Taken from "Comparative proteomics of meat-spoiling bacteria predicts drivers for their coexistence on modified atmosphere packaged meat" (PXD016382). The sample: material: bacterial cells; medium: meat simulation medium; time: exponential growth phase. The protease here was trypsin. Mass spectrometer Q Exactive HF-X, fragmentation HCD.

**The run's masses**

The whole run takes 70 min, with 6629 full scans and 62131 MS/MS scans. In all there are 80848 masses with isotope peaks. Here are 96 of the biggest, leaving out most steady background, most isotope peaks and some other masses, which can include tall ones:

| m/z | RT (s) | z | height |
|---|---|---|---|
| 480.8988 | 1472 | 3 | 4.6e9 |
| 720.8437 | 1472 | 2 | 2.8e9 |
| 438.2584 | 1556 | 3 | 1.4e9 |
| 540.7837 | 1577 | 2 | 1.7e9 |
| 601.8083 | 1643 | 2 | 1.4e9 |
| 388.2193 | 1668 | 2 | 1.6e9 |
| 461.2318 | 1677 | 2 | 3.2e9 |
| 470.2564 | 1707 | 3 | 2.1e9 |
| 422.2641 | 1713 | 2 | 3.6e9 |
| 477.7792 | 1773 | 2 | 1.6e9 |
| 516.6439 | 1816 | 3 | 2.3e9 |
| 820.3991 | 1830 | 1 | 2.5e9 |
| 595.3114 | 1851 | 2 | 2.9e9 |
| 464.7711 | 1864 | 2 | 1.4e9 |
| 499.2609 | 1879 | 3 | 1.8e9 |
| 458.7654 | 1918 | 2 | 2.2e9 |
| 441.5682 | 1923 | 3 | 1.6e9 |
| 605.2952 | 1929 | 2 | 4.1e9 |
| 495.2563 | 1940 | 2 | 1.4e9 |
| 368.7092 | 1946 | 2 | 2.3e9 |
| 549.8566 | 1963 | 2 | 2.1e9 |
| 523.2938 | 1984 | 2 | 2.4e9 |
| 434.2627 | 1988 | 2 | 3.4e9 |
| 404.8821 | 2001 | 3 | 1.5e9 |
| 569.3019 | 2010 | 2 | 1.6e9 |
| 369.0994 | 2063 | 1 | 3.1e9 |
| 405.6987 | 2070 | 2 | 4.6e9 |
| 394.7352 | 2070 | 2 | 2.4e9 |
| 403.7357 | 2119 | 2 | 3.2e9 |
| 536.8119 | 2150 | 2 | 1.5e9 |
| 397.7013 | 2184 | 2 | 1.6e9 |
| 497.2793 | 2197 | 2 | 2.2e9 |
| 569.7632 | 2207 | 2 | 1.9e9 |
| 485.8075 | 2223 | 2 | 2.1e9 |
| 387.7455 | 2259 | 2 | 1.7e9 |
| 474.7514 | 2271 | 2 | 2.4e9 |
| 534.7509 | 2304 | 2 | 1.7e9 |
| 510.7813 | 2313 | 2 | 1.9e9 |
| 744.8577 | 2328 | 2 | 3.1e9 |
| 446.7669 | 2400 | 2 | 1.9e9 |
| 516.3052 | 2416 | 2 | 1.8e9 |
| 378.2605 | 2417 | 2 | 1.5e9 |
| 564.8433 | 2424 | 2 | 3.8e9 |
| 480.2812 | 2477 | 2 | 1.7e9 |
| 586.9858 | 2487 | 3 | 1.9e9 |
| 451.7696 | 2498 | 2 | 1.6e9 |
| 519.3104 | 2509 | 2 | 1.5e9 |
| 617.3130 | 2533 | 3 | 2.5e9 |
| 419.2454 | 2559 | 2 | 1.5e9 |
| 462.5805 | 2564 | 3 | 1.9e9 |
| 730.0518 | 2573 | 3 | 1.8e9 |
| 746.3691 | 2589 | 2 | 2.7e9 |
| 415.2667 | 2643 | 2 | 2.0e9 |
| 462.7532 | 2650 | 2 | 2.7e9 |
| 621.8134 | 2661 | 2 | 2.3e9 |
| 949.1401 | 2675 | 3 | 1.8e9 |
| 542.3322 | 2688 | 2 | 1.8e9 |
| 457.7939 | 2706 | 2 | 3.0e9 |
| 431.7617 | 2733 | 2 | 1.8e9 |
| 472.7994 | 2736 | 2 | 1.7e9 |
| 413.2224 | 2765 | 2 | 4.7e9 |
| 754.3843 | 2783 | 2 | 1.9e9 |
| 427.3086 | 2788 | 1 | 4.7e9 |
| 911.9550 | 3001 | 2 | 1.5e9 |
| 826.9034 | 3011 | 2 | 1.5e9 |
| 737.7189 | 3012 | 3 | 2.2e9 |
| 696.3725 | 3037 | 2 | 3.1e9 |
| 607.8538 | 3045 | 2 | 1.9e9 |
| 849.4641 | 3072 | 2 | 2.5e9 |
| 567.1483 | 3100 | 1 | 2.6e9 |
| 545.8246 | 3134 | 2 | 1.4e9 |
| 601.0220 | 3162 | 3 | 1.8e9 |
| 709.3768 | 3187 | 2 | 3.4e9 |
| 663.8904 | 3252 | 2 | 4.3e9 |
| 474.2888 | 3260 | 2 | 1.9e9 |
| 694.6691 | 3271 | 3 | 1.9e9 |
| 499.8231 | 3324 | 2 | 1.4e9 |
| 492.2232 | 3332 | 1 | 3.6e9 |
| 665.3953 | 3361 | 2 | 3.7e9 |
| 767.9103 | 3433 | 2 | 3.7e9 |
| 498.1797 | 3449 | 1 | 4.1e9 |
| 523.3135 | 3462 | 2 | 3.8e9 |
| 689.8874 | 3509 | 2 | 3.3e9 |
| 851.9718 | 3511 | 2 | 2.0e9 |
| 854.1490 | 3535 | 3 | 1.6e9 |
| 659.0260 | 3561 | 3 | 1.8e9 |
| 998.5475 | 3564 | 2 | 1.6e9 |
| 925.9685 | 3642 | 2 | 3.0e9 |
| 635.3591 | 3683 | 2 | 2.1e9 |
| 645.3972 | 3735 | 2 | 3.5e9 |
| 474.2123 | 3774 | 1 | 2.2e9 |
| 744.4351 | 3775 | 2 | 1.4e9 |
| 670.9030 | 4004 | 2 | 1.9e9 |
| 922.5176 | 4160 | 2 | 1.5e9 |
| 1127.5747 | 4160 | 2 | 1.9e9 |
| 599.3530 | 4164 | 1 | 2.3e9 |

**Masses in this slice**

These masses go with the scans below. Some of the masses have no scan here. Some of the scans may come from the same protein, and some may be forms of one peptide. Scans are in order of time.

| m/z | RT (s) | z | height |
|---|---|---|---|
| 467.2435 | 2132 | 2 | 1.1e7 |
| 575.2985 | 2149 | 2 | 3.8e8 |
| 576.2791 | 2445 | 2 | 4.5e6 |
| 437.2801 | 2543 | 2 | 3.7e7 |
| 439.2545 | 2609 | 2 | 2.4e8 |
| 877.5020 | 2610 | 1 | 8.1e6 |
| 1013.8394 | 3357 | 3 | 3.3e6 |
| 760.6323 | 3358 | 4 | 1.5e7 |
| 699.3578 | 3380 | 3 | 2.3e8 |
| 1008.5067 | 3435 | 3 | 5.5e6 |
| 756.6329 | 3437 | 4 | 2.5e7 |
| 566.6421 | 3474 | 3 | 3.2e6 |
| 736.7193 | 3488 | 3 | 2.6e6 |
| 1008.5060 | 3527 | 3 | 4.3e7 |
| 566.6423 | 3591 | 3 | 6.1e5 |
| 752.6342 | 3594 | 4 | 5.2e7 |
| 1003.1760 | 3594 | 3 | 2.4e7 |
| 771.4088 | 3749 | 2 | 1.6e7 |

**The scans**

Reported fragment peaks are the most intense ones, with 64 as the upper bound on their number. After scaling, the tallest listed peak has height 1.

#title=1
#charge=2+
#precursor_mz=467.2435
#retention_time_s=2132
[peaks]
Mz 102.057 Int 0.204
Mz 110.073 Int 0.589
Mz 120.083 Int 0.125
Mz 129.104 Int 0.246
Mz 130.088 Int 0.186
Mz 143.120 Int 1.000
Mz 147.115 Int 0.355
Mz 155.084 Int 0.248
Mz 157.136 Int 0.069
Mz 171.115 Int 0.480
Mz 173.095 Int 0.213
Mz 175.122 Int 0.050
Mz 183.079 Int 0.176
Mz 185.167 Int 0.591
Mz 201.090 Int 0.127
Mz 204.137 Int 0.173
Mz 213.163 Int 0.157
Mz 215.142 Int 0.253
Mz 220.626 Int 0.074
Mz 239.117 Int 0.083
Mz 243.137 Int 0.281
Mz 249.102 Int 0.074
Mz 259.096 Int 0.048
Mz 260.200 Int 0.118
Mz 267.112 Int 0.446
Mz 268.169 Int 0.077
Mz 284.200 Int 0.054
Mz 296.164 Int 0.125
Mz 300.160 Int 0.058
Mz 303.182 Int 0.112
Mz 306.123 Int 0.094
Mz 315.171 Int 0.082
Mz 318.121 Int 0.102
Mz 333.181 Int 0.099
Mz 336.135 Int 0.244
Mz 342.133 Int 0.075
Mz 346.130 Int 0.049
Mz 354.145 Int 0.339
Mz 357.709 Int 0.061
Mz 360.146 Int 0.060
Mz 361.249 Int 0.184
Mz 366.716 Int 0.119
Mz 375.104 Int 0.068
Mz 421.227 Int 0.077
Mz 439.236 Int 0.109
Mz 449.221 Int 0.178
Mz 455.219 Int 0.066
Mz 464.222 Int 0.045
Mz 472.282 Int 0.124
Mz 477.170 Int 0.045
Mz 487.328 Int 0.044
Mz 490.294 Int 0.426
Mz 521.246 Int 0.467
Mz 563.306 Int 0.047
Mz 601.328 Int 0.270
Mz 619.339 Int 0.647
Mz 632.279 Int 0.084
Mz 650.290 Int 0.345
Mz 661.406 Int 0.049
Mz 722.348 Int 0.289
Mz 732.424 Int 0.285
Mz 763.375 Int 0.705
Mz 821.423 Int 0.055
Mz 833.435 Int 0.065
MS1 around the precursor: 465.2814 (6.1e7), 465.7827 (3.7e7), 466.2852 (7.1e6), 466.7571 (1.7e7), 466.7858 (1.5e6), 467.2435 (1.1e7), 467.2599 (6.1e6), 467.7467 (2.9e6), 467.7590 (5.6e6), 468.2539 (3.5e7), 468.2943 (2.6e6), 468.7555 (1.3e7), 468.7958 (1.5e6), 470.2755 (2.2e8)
Peak labels:
102.057,imm(E)
129.104,y1-H2O
130.088,y1-NH3
143.120,a2
147.115,y1
171.115,b2
204.137,y2
284.200,b3
300.160,internal LEG
315.171,y3-H2O
333.181,y3
464.222,y4
521.246,y5
632.279,y6-H2O
650.290,y6
763.375,y7
Top candidate: AVLEGMEGK [very likely]
Source protein: Phosphoenolpyruvate-protein phosphotransferase (ptsP, A0AAW9K5H8)

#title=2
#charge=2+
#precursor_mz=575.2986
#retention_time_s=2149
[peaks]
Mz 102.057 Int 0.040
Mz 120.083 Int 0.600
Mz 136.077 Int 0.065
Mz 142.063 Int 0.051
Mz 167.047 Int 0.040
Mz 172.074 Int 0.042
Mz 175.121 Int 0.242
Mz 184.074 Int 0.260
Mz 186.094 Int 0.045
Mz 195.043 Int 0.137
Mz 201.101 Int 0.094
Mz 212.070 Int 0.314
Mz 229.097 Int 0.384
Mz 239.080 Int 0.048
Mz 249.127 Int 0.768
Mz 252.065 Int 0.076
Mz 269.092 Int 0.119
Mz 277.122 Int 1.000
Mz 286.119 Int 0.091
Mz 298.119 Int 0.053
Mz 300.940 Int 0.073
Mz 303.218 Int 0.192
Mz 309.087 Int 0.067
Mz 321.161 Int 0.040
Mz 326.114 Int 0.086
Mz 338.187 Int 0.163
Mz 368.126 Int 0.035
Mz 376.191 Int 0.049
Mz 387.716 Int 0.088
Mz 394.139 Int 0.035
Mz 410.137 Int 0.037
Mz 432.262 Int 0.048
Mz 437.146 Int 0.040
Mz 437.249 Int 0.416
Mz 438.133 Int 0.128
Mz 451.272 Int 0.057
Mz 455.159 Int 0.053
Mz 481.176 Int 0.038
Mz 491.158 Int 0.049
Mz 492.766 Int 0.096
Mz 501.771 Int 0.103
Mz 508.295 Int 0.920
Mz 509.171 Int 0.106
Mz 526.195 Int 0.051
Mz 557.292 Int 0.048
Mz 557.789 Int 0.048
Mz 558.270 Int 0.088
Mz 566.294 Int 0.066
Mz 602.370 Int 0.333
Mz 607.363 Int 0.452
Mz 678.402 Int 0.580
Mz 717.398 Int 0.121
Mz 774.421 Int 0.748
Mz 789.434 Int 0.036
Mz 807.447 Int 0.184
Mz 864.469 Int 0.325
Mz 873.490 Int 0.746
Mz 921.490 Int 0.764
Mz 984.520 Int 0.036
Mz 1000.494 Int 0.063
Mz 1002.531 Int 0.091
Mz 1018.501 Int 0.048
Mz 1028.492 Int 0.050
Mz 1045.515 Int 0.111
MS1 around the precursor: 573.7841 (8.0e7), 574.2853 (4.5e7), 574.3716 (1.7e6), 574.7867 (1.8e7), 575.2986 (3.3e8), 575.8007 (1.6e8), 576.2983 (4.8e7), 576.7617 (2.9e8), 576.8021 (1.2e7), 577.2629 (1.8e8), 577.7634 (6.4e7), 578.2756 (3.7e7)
Peak labels:
102.057,imm(E)
136.077,imm(Y)
172.074,internal NG
175.121,y1
201.101,a2
212.070,b2-NH3
229.097,b2
269.092,b3-NH3
286.119,b3
321.161,y2-NH3
326.114,b4-NH3
338.187,y2
451.272,y3
455.159,b5-NH3
508.295,y4
526.195,b6-NH3
566.294,prec-H2O 2+
607.363,y5
678.402,y6
789.434,y7-H2O
807.447,y7
864.469,y8
921.490,y9
1018.501,y10-NH3
Top candidate: NNGGEAVGLYR [very likely]
Source protein: Phosphoenolpyruvate-protein phosphotransferase (ptsP, A0AAW9K5H8)
Probably mixed in: FEVGDGIEKR [z=2] - b2 277.122, y2 303.218, b3 376.191, y3 432.262, y5 602.370, y6 717.398, y7 774.421, y8 873.490, y9 1002.531

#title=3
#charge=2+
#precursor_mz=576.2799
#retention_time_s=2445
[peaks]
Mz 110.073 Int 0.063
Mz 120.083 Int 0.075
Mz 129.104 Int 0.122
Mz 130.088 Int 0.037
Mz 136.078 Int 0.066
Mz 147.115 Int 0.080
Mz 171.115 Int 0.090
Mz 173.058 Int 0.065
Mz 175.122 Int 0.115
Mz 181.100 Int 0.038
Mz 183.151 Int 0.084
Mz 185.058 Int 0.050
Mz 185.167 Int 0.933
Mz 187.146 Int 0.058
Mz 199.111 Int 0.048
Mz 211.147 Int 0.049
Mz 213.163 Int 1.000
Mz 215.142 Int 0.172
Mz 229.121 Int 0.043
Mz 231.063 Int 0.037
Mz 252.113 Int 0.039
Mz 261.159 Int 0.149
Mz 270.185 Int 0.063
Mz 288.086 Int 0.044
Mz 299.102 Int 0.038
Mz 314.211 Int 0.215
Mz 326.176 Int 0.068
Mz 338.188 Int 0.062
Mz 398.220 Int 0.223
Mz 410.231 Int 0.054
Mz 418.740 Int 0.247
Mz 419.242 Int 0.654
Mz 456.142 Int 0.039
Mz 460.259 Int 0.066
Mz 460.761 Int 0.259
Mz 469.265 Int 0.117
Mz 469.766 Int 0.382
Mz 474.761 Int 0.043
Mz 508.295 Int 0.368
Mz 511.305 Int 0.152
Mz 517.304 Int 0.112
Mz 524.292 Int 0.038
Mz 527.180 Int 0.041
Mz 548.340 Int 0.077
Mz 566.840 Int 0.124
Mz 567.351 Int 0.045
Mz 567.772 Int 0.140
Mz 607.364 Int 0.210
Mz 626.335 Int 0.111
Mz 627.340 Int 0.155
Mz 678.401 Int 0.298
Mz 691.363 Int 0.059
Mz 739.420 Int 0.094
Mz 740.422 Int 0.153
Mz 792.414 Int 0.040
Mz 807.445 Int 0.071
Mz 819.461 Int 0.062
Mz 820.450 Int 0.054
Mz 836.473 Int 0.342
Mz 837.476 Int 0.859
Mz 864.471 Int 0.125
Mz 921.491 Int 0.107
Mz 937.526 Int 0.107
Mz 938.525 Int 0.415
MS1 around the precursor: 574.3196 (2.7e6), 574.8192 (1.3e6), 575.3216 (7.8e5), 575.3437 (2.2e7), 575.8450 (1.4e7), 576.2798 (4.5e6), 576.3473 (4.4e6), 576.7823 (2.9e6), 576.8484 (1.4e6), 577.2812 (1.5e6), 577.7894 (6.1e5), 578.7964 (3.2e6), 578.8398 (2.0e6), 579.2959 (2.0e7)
Peak labels:
136.078,imm(Y)
175.122,y1
231.063,b2
288.086,b3
338.188,y2
456.142,b5-H2O
508.295,y4
527.180,b6-H2O
607.364,y5
678.401,y6
807.445,y7
864.471,y8
921.491,y9
Top candidate: DN[Deamidated]GGEAVGLYR [near certain]
Source protein: Phosphoenolpyruvate-protein phosphotransferase (ptsP, A0AAW9K5H8) (or a close relative)

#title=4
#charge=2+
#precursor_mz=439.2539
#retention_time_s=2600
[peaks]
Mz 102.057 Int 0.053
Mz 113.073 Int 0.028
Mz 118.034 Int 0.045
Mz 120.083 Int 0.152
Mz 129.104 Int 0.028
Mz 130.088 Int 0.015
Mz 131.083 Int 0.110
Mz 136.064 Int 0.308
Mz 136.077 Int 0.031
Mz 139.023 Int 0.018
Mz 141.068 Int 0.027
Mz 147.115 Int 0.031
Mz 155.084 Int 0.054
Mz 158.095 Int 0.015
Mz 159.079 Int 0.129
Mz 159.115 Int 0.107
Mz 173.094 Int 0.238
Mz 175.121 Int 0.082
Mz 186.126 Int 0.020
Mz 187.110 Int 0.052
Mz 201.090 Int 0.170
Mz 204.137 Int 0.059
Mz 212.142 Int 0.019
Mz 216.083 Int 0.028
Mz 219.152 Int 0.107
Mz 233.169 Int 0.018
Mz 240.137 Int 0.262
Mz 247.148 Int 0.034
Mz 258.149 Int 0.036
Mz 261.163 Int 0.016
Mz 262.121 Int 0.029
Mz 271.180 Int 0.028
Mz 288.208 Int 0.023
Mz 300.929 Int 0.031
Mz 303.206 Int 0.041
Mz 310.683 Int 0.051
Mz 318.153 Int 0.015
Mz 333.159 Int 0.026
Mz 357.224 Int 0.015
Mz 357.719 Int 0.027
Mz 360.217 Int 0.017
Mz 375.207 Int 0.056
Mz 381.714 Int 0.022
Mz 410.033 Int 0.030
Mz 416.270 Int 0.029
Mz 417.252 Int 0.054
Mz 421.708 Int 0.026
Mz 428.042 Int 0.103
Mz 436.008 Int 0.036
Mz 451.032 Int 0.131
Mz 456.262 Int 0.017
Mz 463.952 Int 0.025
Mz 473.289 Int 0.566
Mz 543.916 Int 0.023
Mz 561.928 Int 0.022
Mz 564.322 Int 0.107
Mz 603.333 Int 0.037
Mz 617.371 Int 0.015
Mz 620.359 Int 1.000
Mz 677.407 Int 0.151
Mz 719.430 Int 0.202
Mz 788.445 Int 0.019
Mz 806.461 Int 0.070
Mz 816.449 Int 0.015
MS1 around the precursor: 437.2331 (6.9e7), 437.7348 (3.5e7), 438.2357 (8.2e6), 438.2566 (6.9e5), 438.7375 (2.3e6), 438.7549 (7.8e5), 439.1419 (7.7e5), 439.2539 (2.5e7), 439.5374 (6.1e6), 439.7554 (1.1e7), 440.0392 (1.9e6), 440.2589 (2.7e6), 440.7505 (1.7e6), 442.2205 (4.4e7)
Peak labels:
120.083,imm(F)
131.083,a2
141.068,b2-H2O
158.095,y1-NH3
159.079,b2
159.115,internal SV-CO
175.121,y1
187.110,internal SV
219.152,internal VF-CO
240.137,b3-H2O
247.148,internal VF
258.149,b3
271.180,y2-NH3
288.208,y2
310.683,y5 2+
333.159,internal FGQ
360.217,y6 2+
416.270,y3
456.262,y4-NH3
473.289,y4
603.333,y5-NH3
620.359,y5
719.430,y6
788.445,y7-H2O
806.461,y7
Top candidate: ASVFGQLR [near certain]
Source protein: Phosphoenolpyruvate-protein phosphotransferase (ptsP, A0AAW9K5H8)
Probably mixed in: AELFNVGK [z=2] - y1 147.115, b2 201.090, y2 204.137, y3 303.206, y4 417.252, y5 564.322, y6 677.407

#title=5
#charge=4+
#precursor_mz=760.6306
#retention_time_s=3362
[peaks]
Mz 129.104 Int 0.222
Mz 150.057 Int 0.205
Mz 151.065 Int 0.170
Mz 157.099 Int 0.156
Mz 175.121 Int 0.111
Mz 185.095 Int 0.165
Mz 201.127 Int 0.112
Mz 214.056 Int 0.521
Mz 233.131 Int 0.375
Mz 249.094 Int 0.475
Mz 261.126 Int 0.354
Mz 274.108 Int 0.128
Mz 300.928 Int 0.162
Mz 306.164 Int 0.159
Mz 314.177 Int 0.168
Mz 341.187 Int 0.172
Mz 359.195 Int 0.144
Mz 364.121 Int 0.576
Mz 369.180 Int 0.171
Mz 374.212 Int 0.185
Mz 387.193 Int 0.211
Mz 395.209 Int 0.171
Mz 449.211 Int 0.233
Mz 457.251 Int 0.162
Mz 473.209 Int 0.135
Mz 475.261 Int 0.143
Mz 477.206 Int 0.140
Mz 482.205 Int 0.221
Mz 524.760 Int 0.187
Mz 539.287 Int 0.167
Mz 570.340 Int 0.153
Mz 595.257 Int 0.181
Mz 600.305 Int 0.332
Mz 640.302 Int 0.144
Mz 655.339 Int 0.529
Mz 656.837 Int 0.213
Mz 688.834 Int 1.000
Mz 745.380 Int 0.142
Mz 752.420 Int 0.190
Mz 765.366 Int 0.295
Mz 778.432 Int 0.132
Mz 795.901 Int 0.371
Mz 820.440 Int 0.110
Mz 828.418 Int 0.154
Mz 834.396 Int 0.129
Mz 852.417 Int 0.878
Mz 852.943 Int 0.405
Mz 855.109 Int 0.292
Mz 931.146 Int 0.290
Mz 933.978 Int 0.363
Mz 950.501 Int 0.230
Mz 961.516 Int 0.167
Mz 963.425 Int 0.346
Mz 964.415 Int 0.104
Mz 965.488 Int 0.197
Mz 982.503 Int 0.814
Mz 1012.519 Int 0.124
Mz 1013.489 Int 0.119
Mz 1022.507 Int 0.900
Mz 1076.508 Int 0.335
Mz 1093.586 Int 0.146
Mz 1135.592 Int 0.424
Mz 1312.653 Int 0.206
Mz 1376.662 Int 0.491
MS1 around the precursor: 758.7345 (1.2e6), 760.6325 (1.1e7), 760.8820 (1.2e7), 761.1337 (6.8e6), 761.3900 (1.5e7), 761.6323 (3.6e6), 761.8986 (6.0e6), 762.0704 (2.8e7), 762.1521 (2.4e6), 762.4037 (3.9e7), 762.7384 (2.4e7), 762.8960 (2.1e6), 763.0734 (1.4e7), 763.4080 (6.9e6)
Peak labels:
175.121,y1
185.095,b2-CH4SO
233.131,internal PY-CO
249.094,b2
261.126,internal PY
364.121,b3
374.212,internal LPY
395.209,y3
449.211,a4
473.209,b9-H2O 2+
475.261,internal PYLT
477.206,b4
640.302,y10 2+
655.339,y16 3+
656.837,y11-CH4SO 2+
688.834,y11 2+
745.380,y12 2+
752.420,y6
795.901,y13 2+
855.109,y22 3+
931.146,y24 3+
933.978,y15 2+
950.501,y16-CH4SO 2+
963.425,b9
982.503,y16 2+
1013.489,y8
1076.508,b10
1312.653,y11-CH4SO
1376.662,y11
Top candidate: TM[Oxidation]DIGGDKELPYLTLPHEM[Oxidation]NPFLGYR [near certain]
Source protein: Phosphoenolpyruvate-protein phosphotransferase (ptsP, A0AAW9K5H8)

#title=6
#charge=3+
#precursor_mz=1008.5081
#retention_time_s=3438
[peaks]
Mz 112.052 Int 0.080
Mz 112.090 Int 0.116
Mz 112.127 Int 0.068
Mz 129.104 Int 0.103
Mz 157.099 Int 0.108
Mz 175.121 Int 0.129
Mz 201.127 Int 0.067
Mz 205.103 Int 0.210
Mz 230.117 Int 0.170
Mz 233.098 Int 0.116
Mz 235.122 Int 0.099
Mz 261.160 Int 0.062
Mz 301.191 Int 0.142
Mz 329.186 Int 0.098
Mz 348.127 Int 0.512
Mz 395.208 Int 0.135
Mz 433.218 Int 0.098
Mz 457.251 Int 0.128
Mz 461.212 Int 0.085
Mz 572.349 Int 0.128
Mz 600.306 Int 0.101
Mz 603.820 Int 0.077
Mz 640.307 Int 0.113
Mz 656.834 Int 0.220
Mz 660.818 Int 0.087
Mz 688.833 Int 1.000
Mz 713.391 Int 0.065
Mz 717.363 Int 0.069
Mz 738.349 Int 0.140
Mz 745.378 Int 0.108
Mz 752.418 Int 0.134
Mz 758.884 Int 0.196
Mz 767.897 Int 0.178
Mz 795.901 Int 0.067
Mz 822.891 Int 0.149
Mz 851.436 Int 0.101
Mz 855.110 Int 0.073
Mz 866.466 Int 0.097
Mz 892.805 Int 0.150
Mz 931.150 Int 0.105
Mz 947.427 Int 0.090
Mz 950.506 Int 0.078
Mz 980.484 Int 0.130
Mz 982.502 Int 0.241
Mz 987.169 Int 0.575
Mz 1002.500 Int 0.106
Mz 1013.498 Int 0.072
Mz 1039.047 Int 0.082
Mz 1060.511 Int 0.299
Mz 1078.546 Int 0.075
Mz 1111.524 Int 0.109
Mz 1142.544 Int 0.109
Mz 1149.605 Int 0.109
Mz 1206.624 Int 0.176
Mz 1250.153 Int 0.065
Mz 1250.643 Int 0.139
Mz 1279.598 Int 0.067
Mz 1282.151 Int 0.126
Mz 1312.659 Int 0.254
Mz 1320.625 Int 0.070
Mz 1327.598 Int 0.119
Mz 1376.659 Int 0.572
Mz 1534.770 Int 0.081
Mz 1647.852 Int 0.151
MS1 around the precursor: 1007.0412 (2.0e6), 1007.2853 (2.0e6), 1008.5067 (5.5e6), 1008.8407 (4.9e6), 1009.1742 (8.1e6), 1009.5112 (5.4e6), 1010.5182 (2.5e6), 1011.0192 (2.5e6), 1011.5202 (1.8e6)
Relative to scan 5, the neutral mass is about 15.99 Da lighter. Shared peaks include scan 5's y6, y8, y10 2+, y11, y11 2+, y12 2+, y13 2+ and y16 2+. Moved by the same mass: that scan's b2 to 233.098, b3 to 348.127, b4 to 461.212, b9 to 947.427, b10 to 1060.511.
Peak labels:
112.090,imm(R-NH3)
175.121,y1
205.103,a2
233.098,b2
235.122,internal PH
348.127,b3
395.208,y3
433.218,a4
461.212,b4
640.307,y10 2+
656.834,y11-CH4SO 2+
660.818,b12 2+
688.833,y11 2+
717.363,b13 2+
745.378,y12 2+
752.418,y6
758.884,b14-H2O 2+
795.901,y13 2+
866.466,y7
892.805,y23 3+
947.427,b9
950.506,y16-CH4SO 2+
982.502,y16 2+
987.169,prec-CH4SO 3+
1002.500,prec-H2O 3+
1013.498,y8
1039.047,y17 2+
1060.511,b10
1078.546,y9-CH4SO
1142.544,y9
1250.153,y22-CH4SO 2+
1279.598,y10
1282.151,y22 2+
1312.659,y11-CH4SO
1320.625,b12
1376.659,y11
1534.770,b14
1647.852,b15
Top candidate: TMDIGGDKELPYLTLPHEM[Oxidation]NPFLGYR [near certain]
Source protein: Phosphoenolpyruvate-protein phosphotransferase (ptsP, A0AAW9K5H8)

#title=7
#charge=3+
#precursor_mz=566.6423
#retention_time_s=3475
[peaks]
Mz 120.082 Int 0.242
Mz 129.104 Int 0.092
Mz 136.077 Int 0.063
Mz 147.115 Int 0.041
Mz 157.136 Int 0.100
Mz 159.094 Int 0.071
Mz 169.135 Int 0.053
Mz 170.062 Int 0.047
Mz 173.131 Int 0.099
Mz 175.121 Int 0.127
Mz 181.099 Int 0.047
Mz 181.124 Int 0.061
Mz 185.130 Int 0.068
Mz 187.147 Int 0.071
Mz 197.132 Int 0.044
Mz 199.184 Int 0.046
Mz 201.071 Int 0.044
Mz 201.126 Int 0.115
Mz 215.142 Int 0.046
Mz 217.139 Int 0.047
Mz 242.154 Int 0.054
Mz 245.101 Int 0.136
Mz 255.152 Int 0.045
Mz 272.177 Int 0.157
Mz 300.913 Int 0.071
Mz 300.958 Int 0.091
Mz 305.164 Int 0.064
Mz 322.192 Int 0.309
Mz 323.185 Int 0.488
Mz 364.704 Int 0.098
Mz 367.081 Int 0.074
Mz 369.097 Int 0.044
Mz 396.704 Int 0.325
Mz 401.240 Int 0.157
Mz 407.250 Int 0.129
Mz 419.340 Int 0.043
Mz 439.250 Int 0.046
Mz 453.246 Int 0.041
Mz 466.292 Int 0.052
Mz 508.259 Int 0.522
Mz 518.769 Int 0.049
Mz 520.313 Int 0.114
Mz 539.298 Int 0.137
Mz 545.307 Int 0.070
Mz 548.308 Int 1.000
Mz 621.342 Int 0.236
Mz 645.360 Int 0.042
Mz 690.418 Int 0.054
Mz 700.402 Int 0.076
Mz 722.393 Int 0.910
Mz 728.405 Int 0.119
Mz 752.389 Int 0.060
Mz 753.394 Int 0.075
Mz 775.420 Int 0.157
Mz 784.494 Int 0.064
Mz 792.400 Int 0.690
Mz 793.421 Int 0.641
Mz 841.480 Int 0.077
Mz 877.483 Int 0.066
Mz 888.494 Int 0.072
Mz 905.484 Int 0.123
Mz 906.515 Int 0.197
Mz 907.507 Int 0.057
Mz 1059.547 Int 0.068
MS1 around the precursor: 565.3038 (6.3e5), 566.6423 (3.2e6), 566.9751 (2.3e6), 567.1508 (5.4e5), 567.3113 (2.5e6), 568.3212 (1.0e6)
Peak labels:
120.082,imm(F)
157.136,internal IA-CO
175.121,y1
185.130,internal IA
187.147,internal TL-CO
197.132,internal TL-H2O
215.142,internal TL
245.101,internal PM[Oxidation]
305.164,y2-NH3
322.192,y2
323.185,b5 2+
396.704,b6 2+
401.240,b3
453.246,b7 2+
508.259,y4
518.769,y9-NH3 2+
520.313,a4
545.307,prec-CH4SO 3+
548.308,b4
621.342,y5
645.360,b5
722.393,y6
728.405,b6-CH4SO
753.394,b13-H2O 2+
775.420,y7-H2O
792.400,b6
841.480,b7-CH4SO
905.484,b7
906.515,y8
Top candidate: RIMFPM[Oxidation]IATLGEFR [near certain]
Source protein: Phosphoenolpyruvate-protein phosphotransferase (ptsP, A0AAW9K5H8)

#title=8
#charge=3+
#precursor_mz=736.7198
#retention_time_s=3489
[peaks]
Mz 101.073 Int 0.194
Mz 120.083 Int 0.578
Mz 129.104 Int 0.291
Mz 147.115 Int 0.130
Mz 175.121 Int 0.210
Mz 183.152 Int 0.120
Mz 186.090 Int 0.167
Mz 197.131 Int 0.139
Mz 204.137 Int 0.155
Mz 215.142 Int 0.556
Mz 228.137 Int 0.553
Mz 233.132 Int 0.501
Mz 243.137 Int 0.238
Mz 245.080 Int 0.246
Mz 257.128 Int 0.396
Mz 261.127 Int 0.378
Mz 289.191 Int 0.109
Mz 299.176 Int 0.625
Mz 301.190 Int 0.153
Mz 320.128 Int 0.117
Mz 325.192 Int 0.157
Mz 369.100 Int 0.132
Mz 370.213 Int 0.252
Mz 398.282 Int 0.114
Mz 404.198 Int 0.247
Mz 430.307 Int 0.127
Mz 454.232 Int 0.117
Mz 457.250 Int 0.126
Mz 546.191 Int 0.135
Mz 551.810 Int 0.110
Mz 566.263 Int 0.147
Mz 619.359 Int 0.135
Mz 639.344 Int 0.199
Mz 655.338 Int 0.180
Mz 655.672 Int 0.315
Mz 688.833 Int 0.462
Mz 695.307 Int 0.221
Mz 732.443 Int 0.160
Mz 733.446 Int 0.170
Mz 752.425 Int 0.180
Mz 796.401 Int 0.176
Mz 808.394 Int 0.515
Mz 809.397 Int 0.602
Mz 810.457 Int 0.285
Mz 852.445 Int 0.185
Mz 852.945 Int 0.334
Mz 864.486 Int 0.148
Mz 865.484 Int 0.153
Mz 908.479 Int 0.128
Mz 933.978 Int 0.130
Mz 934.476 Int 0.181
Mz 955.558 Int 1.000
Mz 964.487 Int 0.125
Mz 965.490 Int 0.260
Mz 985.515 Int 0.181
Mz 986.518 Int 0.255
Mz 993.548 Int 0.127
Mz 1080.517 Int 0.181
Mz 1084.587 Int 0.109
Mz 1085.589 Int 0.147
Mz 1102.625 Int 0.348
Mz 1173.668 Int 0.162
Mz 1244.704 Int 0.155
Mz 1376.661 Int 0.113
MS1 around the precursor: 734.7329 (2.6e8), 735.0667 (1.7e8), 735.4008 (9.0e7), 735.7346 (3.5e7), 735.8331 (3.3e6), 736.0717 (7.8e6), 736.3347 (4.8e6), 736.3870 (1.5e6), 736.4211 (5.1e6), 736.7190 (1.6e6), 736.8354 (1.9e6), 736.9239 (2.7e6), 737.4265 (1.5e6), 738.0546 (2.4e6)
Peak labels:
120.083,imm(F)
175.121,y1
215.142,a2
243.137,b2
655.338,y16 3+
655.672,y16 3+ isotope
688.833,y11 2+
752.425,y6
852.445,y14 2+
852.945,y14 2+ isotope
933.978,y15 2+
934.476,y15 2+ isotope
1376.661,y11
Top candidate: ELPYLTLPHEM[Oxidation]NPFLGYR picked at isotope +2 [likely]
Source protein: Phosphoenolpyruvate-protein phosphotransferase (ptsP, A0AAW9K5H8), if the peptide is right

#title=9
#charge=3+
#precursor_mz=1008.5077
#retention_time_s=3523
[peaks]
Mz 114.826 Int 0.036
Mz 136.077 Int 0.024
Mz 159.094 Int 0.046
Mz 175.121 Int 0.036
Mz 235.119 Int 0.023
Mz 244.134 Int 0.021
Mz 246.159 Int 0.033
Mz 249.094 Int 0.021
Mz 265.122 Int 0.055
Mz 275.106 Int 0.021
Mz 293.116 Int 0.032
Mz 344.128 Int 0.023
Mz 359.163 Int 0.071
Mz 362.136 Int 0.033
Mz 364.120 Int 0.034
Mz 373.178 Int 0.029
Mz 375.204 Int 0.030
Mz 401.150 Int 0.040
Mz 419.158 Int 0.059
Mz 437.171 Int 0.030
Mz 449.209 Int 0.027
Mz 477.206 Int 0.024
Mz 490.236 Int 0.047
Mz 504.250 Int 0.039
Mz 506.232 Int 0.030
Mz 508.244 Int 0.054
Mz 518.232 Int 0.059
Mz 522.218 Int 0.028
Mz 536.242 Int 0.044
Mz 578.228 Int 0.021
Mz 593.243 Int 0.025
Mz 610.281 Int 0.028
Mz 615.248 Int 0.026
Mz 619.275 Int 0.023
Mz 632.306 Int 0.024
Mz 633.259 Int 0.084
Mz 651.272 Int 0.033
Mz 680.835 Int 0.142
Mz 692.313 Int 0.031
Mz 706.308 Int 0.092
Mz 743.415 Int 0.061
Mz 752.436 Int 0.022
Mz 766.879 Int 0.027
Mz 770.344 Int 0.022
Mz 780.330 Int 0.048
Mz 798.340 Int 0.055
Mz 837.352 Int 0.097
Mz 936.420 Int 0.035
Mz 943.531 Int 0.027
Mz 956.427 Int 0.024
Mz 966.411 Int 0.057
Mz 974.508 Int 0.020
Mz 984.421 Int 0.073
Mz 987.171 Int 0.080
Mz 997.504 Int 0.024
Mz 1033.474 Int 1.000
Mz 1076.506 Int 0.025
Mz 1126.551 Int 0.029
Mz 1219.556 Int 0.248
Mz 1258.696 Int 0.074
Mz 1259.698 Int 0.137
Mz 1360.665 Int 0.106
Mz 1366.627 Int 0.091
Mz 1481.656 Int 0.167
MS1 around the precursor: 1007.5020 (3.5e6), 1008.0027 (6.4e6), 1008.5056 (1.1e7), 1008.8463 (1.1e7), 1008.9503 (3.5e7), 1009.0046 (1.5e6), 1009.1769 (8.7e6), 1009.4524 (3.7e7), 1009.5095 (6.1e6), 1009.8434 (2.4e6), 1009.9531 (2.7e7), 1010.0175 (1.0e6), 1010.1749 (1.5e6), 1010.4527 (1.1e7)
Compared with scan 5, this peptide measures about 15.99 Da lighter. Recurring here: that scan's b2, b3, b4, b10 and y1. Moved by the same mass, divided by the ion's charge: that scan's y8 to 997.504, y10 2+ to 632.306, y11 to 1360.665, y11 2+ to 680.835, y16 2+ to 974.508.
Peak labels:
136.077,imm(Y)
175.121,y1
249.094,b2
364.120,b3
449.209,a4
477.206,b4
632.306,y10 2+
680.835,y11 2+
766.879,b14-H2O 2+
974.508,y16 2+
987.171,prec-CH4SO 3+
997.504,y8
1076.506,b10
1126.551,y9
1360.665,y11
Top candidate: TM[Oxidation]DIGGDKELPYLTLPHEMNPFLGYR [very likely]
Source protein: Phosphoenolpyruvate-protein phosphotransferase (ptsP, A0AAW9K5H8)
Probably mixed in: EYSGVDFWPVMSDEEAR [z=2] - y2 246.159, b2 293.116, y3 375.204, b4 437.171, y4 504.250, b5 536.242, y5 619.275, b6 651.272, y6 706.308, b7 798.340, y7 837.352, y8 936.420, b8 984.421, y9 1033.474, y10 1219.556, y11 1366.627, y12 1481.656

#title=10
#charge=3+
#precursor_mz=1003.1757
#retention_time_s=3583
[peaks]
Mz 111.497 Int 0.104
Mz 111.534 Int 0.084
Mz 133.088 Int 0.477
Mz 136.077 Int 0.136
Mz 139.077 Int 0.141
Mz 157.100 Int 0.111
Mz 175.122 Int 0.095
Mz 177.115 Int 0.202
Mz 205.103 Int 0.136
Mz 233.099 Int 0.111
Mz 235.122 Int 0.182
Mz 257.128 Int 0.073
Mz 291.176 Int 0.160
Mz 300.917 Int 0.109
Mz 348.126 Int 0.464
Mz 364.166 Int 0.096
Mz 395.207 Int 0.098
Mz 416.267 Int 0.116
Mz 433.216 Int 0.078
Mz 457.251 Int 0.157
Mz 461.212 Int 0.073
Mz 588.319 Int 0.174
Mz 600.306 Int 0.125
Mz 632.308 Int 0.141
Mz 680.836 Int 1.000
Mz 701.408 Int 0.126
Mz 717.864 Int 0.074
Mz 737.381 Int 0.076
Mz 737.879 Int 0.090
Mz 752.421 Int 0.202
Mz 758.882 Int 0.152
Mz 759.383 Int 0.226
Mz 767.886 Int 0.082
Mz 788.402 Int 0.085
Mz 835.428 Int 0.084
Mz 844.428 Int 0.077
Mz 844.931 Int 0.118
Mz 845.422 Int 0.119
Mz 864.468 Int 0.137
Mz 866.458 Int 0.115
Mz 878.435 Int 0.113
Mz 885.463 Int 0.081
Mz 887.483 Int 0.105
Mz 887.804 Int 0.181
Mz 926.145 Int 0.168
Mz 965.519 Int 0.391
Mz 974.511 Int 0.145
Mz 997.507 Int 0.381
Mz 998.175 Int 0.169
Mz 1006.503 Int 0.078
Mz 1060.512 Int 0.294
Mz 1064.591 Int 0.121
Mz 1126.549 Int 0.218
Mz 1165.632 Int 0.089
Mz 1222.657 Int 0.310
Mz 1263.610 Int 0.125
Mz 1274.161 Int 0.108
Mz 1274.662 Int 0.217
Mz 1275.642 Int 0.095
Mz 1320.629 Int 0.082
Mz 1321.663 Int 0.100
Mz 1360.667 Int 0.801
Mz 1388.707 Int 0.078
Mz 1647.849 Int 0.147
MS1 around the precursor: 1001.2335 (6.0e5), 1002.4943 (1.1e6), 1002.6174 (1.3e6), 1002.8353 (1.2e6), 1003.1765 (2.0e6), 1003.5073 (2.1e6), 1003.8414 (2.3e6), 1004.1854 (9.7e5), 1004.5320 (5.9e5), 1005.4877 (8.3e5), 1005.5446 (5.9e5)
Compared with scan 9, this peptide measures about 16.00 Da lighter. The peaks in common include scan 9's y1, y8, y9, y10 2+, y11, y11 2+ and y16 2+. Shifted by that mass: scan 9's b2 to 233.099, b3 to 348.126, b4 to 461.212, b10 to 1060.512.
Peak labels:
136.077,imm(Y)
175.122,y1
205.103,a2
233.099,b2
235.122,internal PH
348.126,b3
364.166,internal PHE
395.207,y3
433.216,a4
461.212,b4
632.308,y10 2+
680.836,y11 2+
737.381,y12 2+
737.879,y12 2+ isotope
752.421,y6
758.882,b14-H2O 2+
759.383,b14-H2O 2+ isotope
767.886,b14 2+
866.458,y7
974.511,y16 2+
997.507,y8
1060.512,b10
1126.549,y9
1263.610,y10
1274.161,y22 2+
1274.662,y22 2+ isotope
1320.629,b12
1360.667,y11
1647.849,b15
Top candidate: TMDIGGDKELPYLTLPHEMNPFLGYR [near certain]
Source protein: Phosphoenolpyruvate-protein phosphotransferase (ptsP, A0AAW9K5H8)

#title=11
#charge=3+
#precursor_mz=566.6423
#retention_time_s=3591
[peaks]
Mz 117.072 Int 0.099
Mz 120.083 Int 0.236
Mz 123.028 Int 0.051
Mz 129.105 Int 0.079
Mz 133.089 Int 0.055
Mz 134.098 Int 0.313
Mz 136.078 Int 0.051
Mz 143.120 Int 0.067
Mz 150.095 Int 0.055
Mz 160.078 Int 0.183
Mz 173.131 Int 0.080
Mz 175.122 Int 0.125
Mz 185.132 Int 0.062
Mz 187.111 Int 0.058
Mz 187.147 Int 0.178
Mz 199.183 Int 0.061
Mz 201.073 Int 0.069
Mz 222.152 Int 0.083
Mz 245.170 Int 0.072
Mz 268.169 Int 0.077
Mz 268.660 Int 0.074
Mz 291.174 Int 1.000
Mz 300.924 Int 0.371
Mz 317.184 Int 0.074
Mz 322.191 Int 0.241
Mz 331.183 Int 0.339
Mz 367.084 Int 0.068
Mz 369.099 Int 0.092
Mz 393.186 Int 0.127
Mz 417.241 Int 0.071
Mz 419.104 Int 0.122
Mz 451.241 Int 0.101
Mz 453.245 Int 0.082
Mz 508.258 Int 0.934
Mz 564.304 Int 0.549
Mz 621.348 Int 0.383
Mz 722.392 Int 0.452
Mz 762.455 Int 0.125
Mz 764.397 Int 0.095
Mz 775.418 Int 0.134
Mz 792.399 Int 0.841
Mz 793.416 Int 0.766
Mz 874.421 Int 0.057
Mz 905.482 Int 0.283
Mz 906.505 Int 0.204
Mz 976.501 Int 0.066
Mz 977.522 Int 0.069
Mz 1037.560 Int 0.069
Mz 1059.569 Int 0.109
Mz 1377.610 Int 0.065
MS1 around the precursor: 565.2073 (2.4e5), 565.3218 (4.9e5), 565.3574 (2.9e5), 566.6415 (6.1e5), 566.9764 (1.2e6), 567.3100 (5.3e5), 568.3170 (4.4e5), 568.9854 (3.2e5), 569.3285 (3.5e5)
Same precursor as scan 7, but 2 min later. A modification may sit on another residue here, which would move the fragments between the two sites. Shared peaks include that scan's b7, b7 2+, y1, y2, y4, y5, y6 and y8.
Peak labels:
120.083,imm(F)
175.122,y1
185.132,internal IA
322.191,y2
331.183,b5 2+
451.241,y3
453.245,b7 2+
508.258,y4
564.304,b4
621.348,y5
722.392,y6
775.418,y7-H2O
792.399,b6
905.482,b7
906.505,y8
1037.560,y9
1059.569,b9-H2O
Top candidate: RIM[Oxidation]FPMIATLGEFR [near certain]
Source protein: Phosphoenolpyruvate-protein phosphotransferase (ptsP, A0AAW9K5H8)

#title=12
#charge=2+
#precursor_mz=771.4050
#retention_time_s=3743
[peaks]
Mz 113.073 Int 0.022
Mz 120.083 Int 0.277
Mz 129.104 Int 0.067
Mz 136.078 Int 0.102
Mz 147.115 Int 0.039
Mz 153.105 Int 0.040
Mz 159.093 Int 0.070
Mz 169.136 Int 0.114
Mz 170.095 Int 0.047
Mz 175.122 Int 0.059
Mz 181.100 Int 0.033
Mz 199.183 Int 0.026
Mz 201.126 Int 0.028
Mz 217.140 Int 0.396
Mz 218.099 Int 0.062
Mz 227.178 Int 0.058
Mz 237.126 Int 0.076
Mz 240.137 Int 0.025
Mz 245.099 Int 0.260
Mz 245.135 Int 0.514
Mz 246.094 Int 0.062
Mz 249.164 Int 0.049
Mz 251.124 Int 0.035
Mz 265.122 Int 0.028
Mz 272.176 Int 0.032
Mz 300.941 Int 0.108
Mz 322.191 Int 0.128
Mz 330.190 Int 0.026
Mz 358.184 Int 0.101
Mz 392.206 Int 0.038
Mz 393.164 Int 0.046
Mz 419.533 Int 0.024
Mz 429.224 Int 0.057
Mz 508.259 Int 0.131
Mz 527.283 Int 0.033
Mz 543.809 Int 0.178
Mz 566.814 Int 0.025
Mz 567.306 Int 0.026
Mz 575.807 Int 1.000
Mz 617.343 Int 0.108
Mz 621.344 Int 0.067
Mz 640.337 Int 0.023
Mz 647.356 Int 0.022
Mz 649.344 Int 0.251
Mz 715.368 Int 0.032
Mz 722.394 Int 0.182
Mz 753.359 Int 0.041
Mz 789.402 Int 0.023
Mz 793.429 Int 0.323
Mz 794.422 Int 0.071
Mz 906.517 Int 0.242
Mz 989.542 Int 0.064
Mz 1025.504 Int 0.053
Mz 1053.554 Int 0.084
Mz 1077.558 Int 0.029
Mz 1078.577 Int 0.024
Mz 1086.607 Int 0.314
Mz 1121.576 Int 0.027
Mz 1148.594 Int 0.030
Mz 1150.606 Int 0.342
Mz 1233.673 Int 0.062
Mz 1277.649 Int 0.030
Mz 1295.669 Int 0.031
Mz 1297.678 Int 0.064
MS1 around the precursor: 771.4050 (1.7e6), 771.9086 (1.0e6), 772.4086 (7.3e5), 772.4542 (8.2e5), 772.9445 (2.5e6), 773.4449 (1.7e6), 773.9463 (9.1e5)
Against scan 7, this peptide measures about 156.11 Da lighter. The peaks in common include scan 7's y1, y2, y4, y5, y6 and y8. Shifted by that mass: scan 7's b3 to 245.135 (b2 here), b4 to 392.206 (b3 here).
Peak labels:
120.083,imm(F)
175.122,y1
217.140,a2
245.099,internal PM[Oxidation]
245.135,b2
322.191,y2
358.184,internal PM[Oxidation]I
392.206,b3
429.224,internal PM[Oxidation]IA
508.259,y4
527.283,y9 2+
543.809,y10-CH4SO 2+
575.807,y10 2+
617.343,y11-CH4SO 2+
621.344,y5
640.337,y11-H2O 2+
649.344,y11 2+
722.394,y6
793.429,y7
906.517,y8
1053.554,y9
1086.607,y10-CH4SO
1150.606,y10
1233.673,y11-CH4SO
1297.678,y11
Top candidate: IMFPM[Oxidation]IATLGEFR [near certain]
Source protein: Phosphoenolpyruvate-protein phosphotransferase (ptsP, A0AAW9K5H8)

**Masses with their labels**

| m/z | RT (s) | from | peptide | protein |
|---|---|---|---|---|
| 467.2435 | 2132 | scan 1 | AVLEGMEGK | ptsP |
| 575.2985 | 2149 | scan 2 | NNGGEAVGLYR | ptsP |
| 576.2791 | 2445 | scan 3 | DN[Deamidated]GGEAVGLYR | ptsP (or a close relative) |
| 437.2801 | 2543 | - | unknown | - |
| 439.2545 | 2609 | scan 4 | ASVFGQLR | ptsP |
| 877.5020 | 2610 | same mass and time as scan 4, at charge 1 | ASVFGQLR | ptsP |
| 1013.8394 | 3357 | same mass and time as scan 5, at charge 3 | TM[Oxidation]DIGGDKELPYLTLPHEM[Oxidation]NPFLGYR | ptsP |
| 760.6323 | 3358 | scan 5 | TM[Oxidation]DIGGDKELPYLTLPHEM[Oxidation]NPFLGYR | ptsP |
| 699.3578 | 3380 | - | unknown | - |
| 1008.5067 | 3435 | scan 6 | TMDIGGDKELPYLTLPHEM[Oxidation]NPFLGYR | ptsP |
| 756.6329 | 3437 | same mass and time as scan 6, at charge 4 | TMDIGGDKELPYLTLPHEM[Oxidation]NPFLGYR | ptsP |
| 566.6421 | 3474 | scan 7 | RIMFPM[Oxidation]IATLGEFR | ptsP |
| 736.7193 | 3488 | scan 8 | ELPYLTLPHEM[Oxidation]NPFLGYR picked at isotope +2 (uncertain) | ptsP, if the peptide is right |
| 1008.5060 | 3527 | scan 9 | TM[Oxidation]DIGGDKELPYLTLPHEMNPFLGYR | ptsP |
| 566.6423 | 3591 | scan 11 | RIM[Oxidation]FPMIATLGEFR | ptsP |
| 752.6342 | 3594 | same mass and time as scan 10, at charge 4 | TMDIGGDKELPYLTLPHEMNPFLGYR | ptsP |
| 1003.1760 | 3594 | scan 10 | TMDIGGDKELPYLTLPHEMNPFLGYR | ptsP |
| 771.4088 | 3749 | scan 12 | IMFPM[Oxidation]IATLGEFR | ptsP |

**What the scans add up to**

- Scans 1, 2, 3, 4, 5, 6, 7, 9, 10, 11 and 12: 7 peptides of Phosphoenolpyruvate-protein phosphotransferase (ptsP, A0AAW9K5H8). These scans cover residues 288-298, 321-329, 335-360 and 382-402 of its 573 residues. 1 of the peptides could also come from a close relative. Scan 8 may belong here too.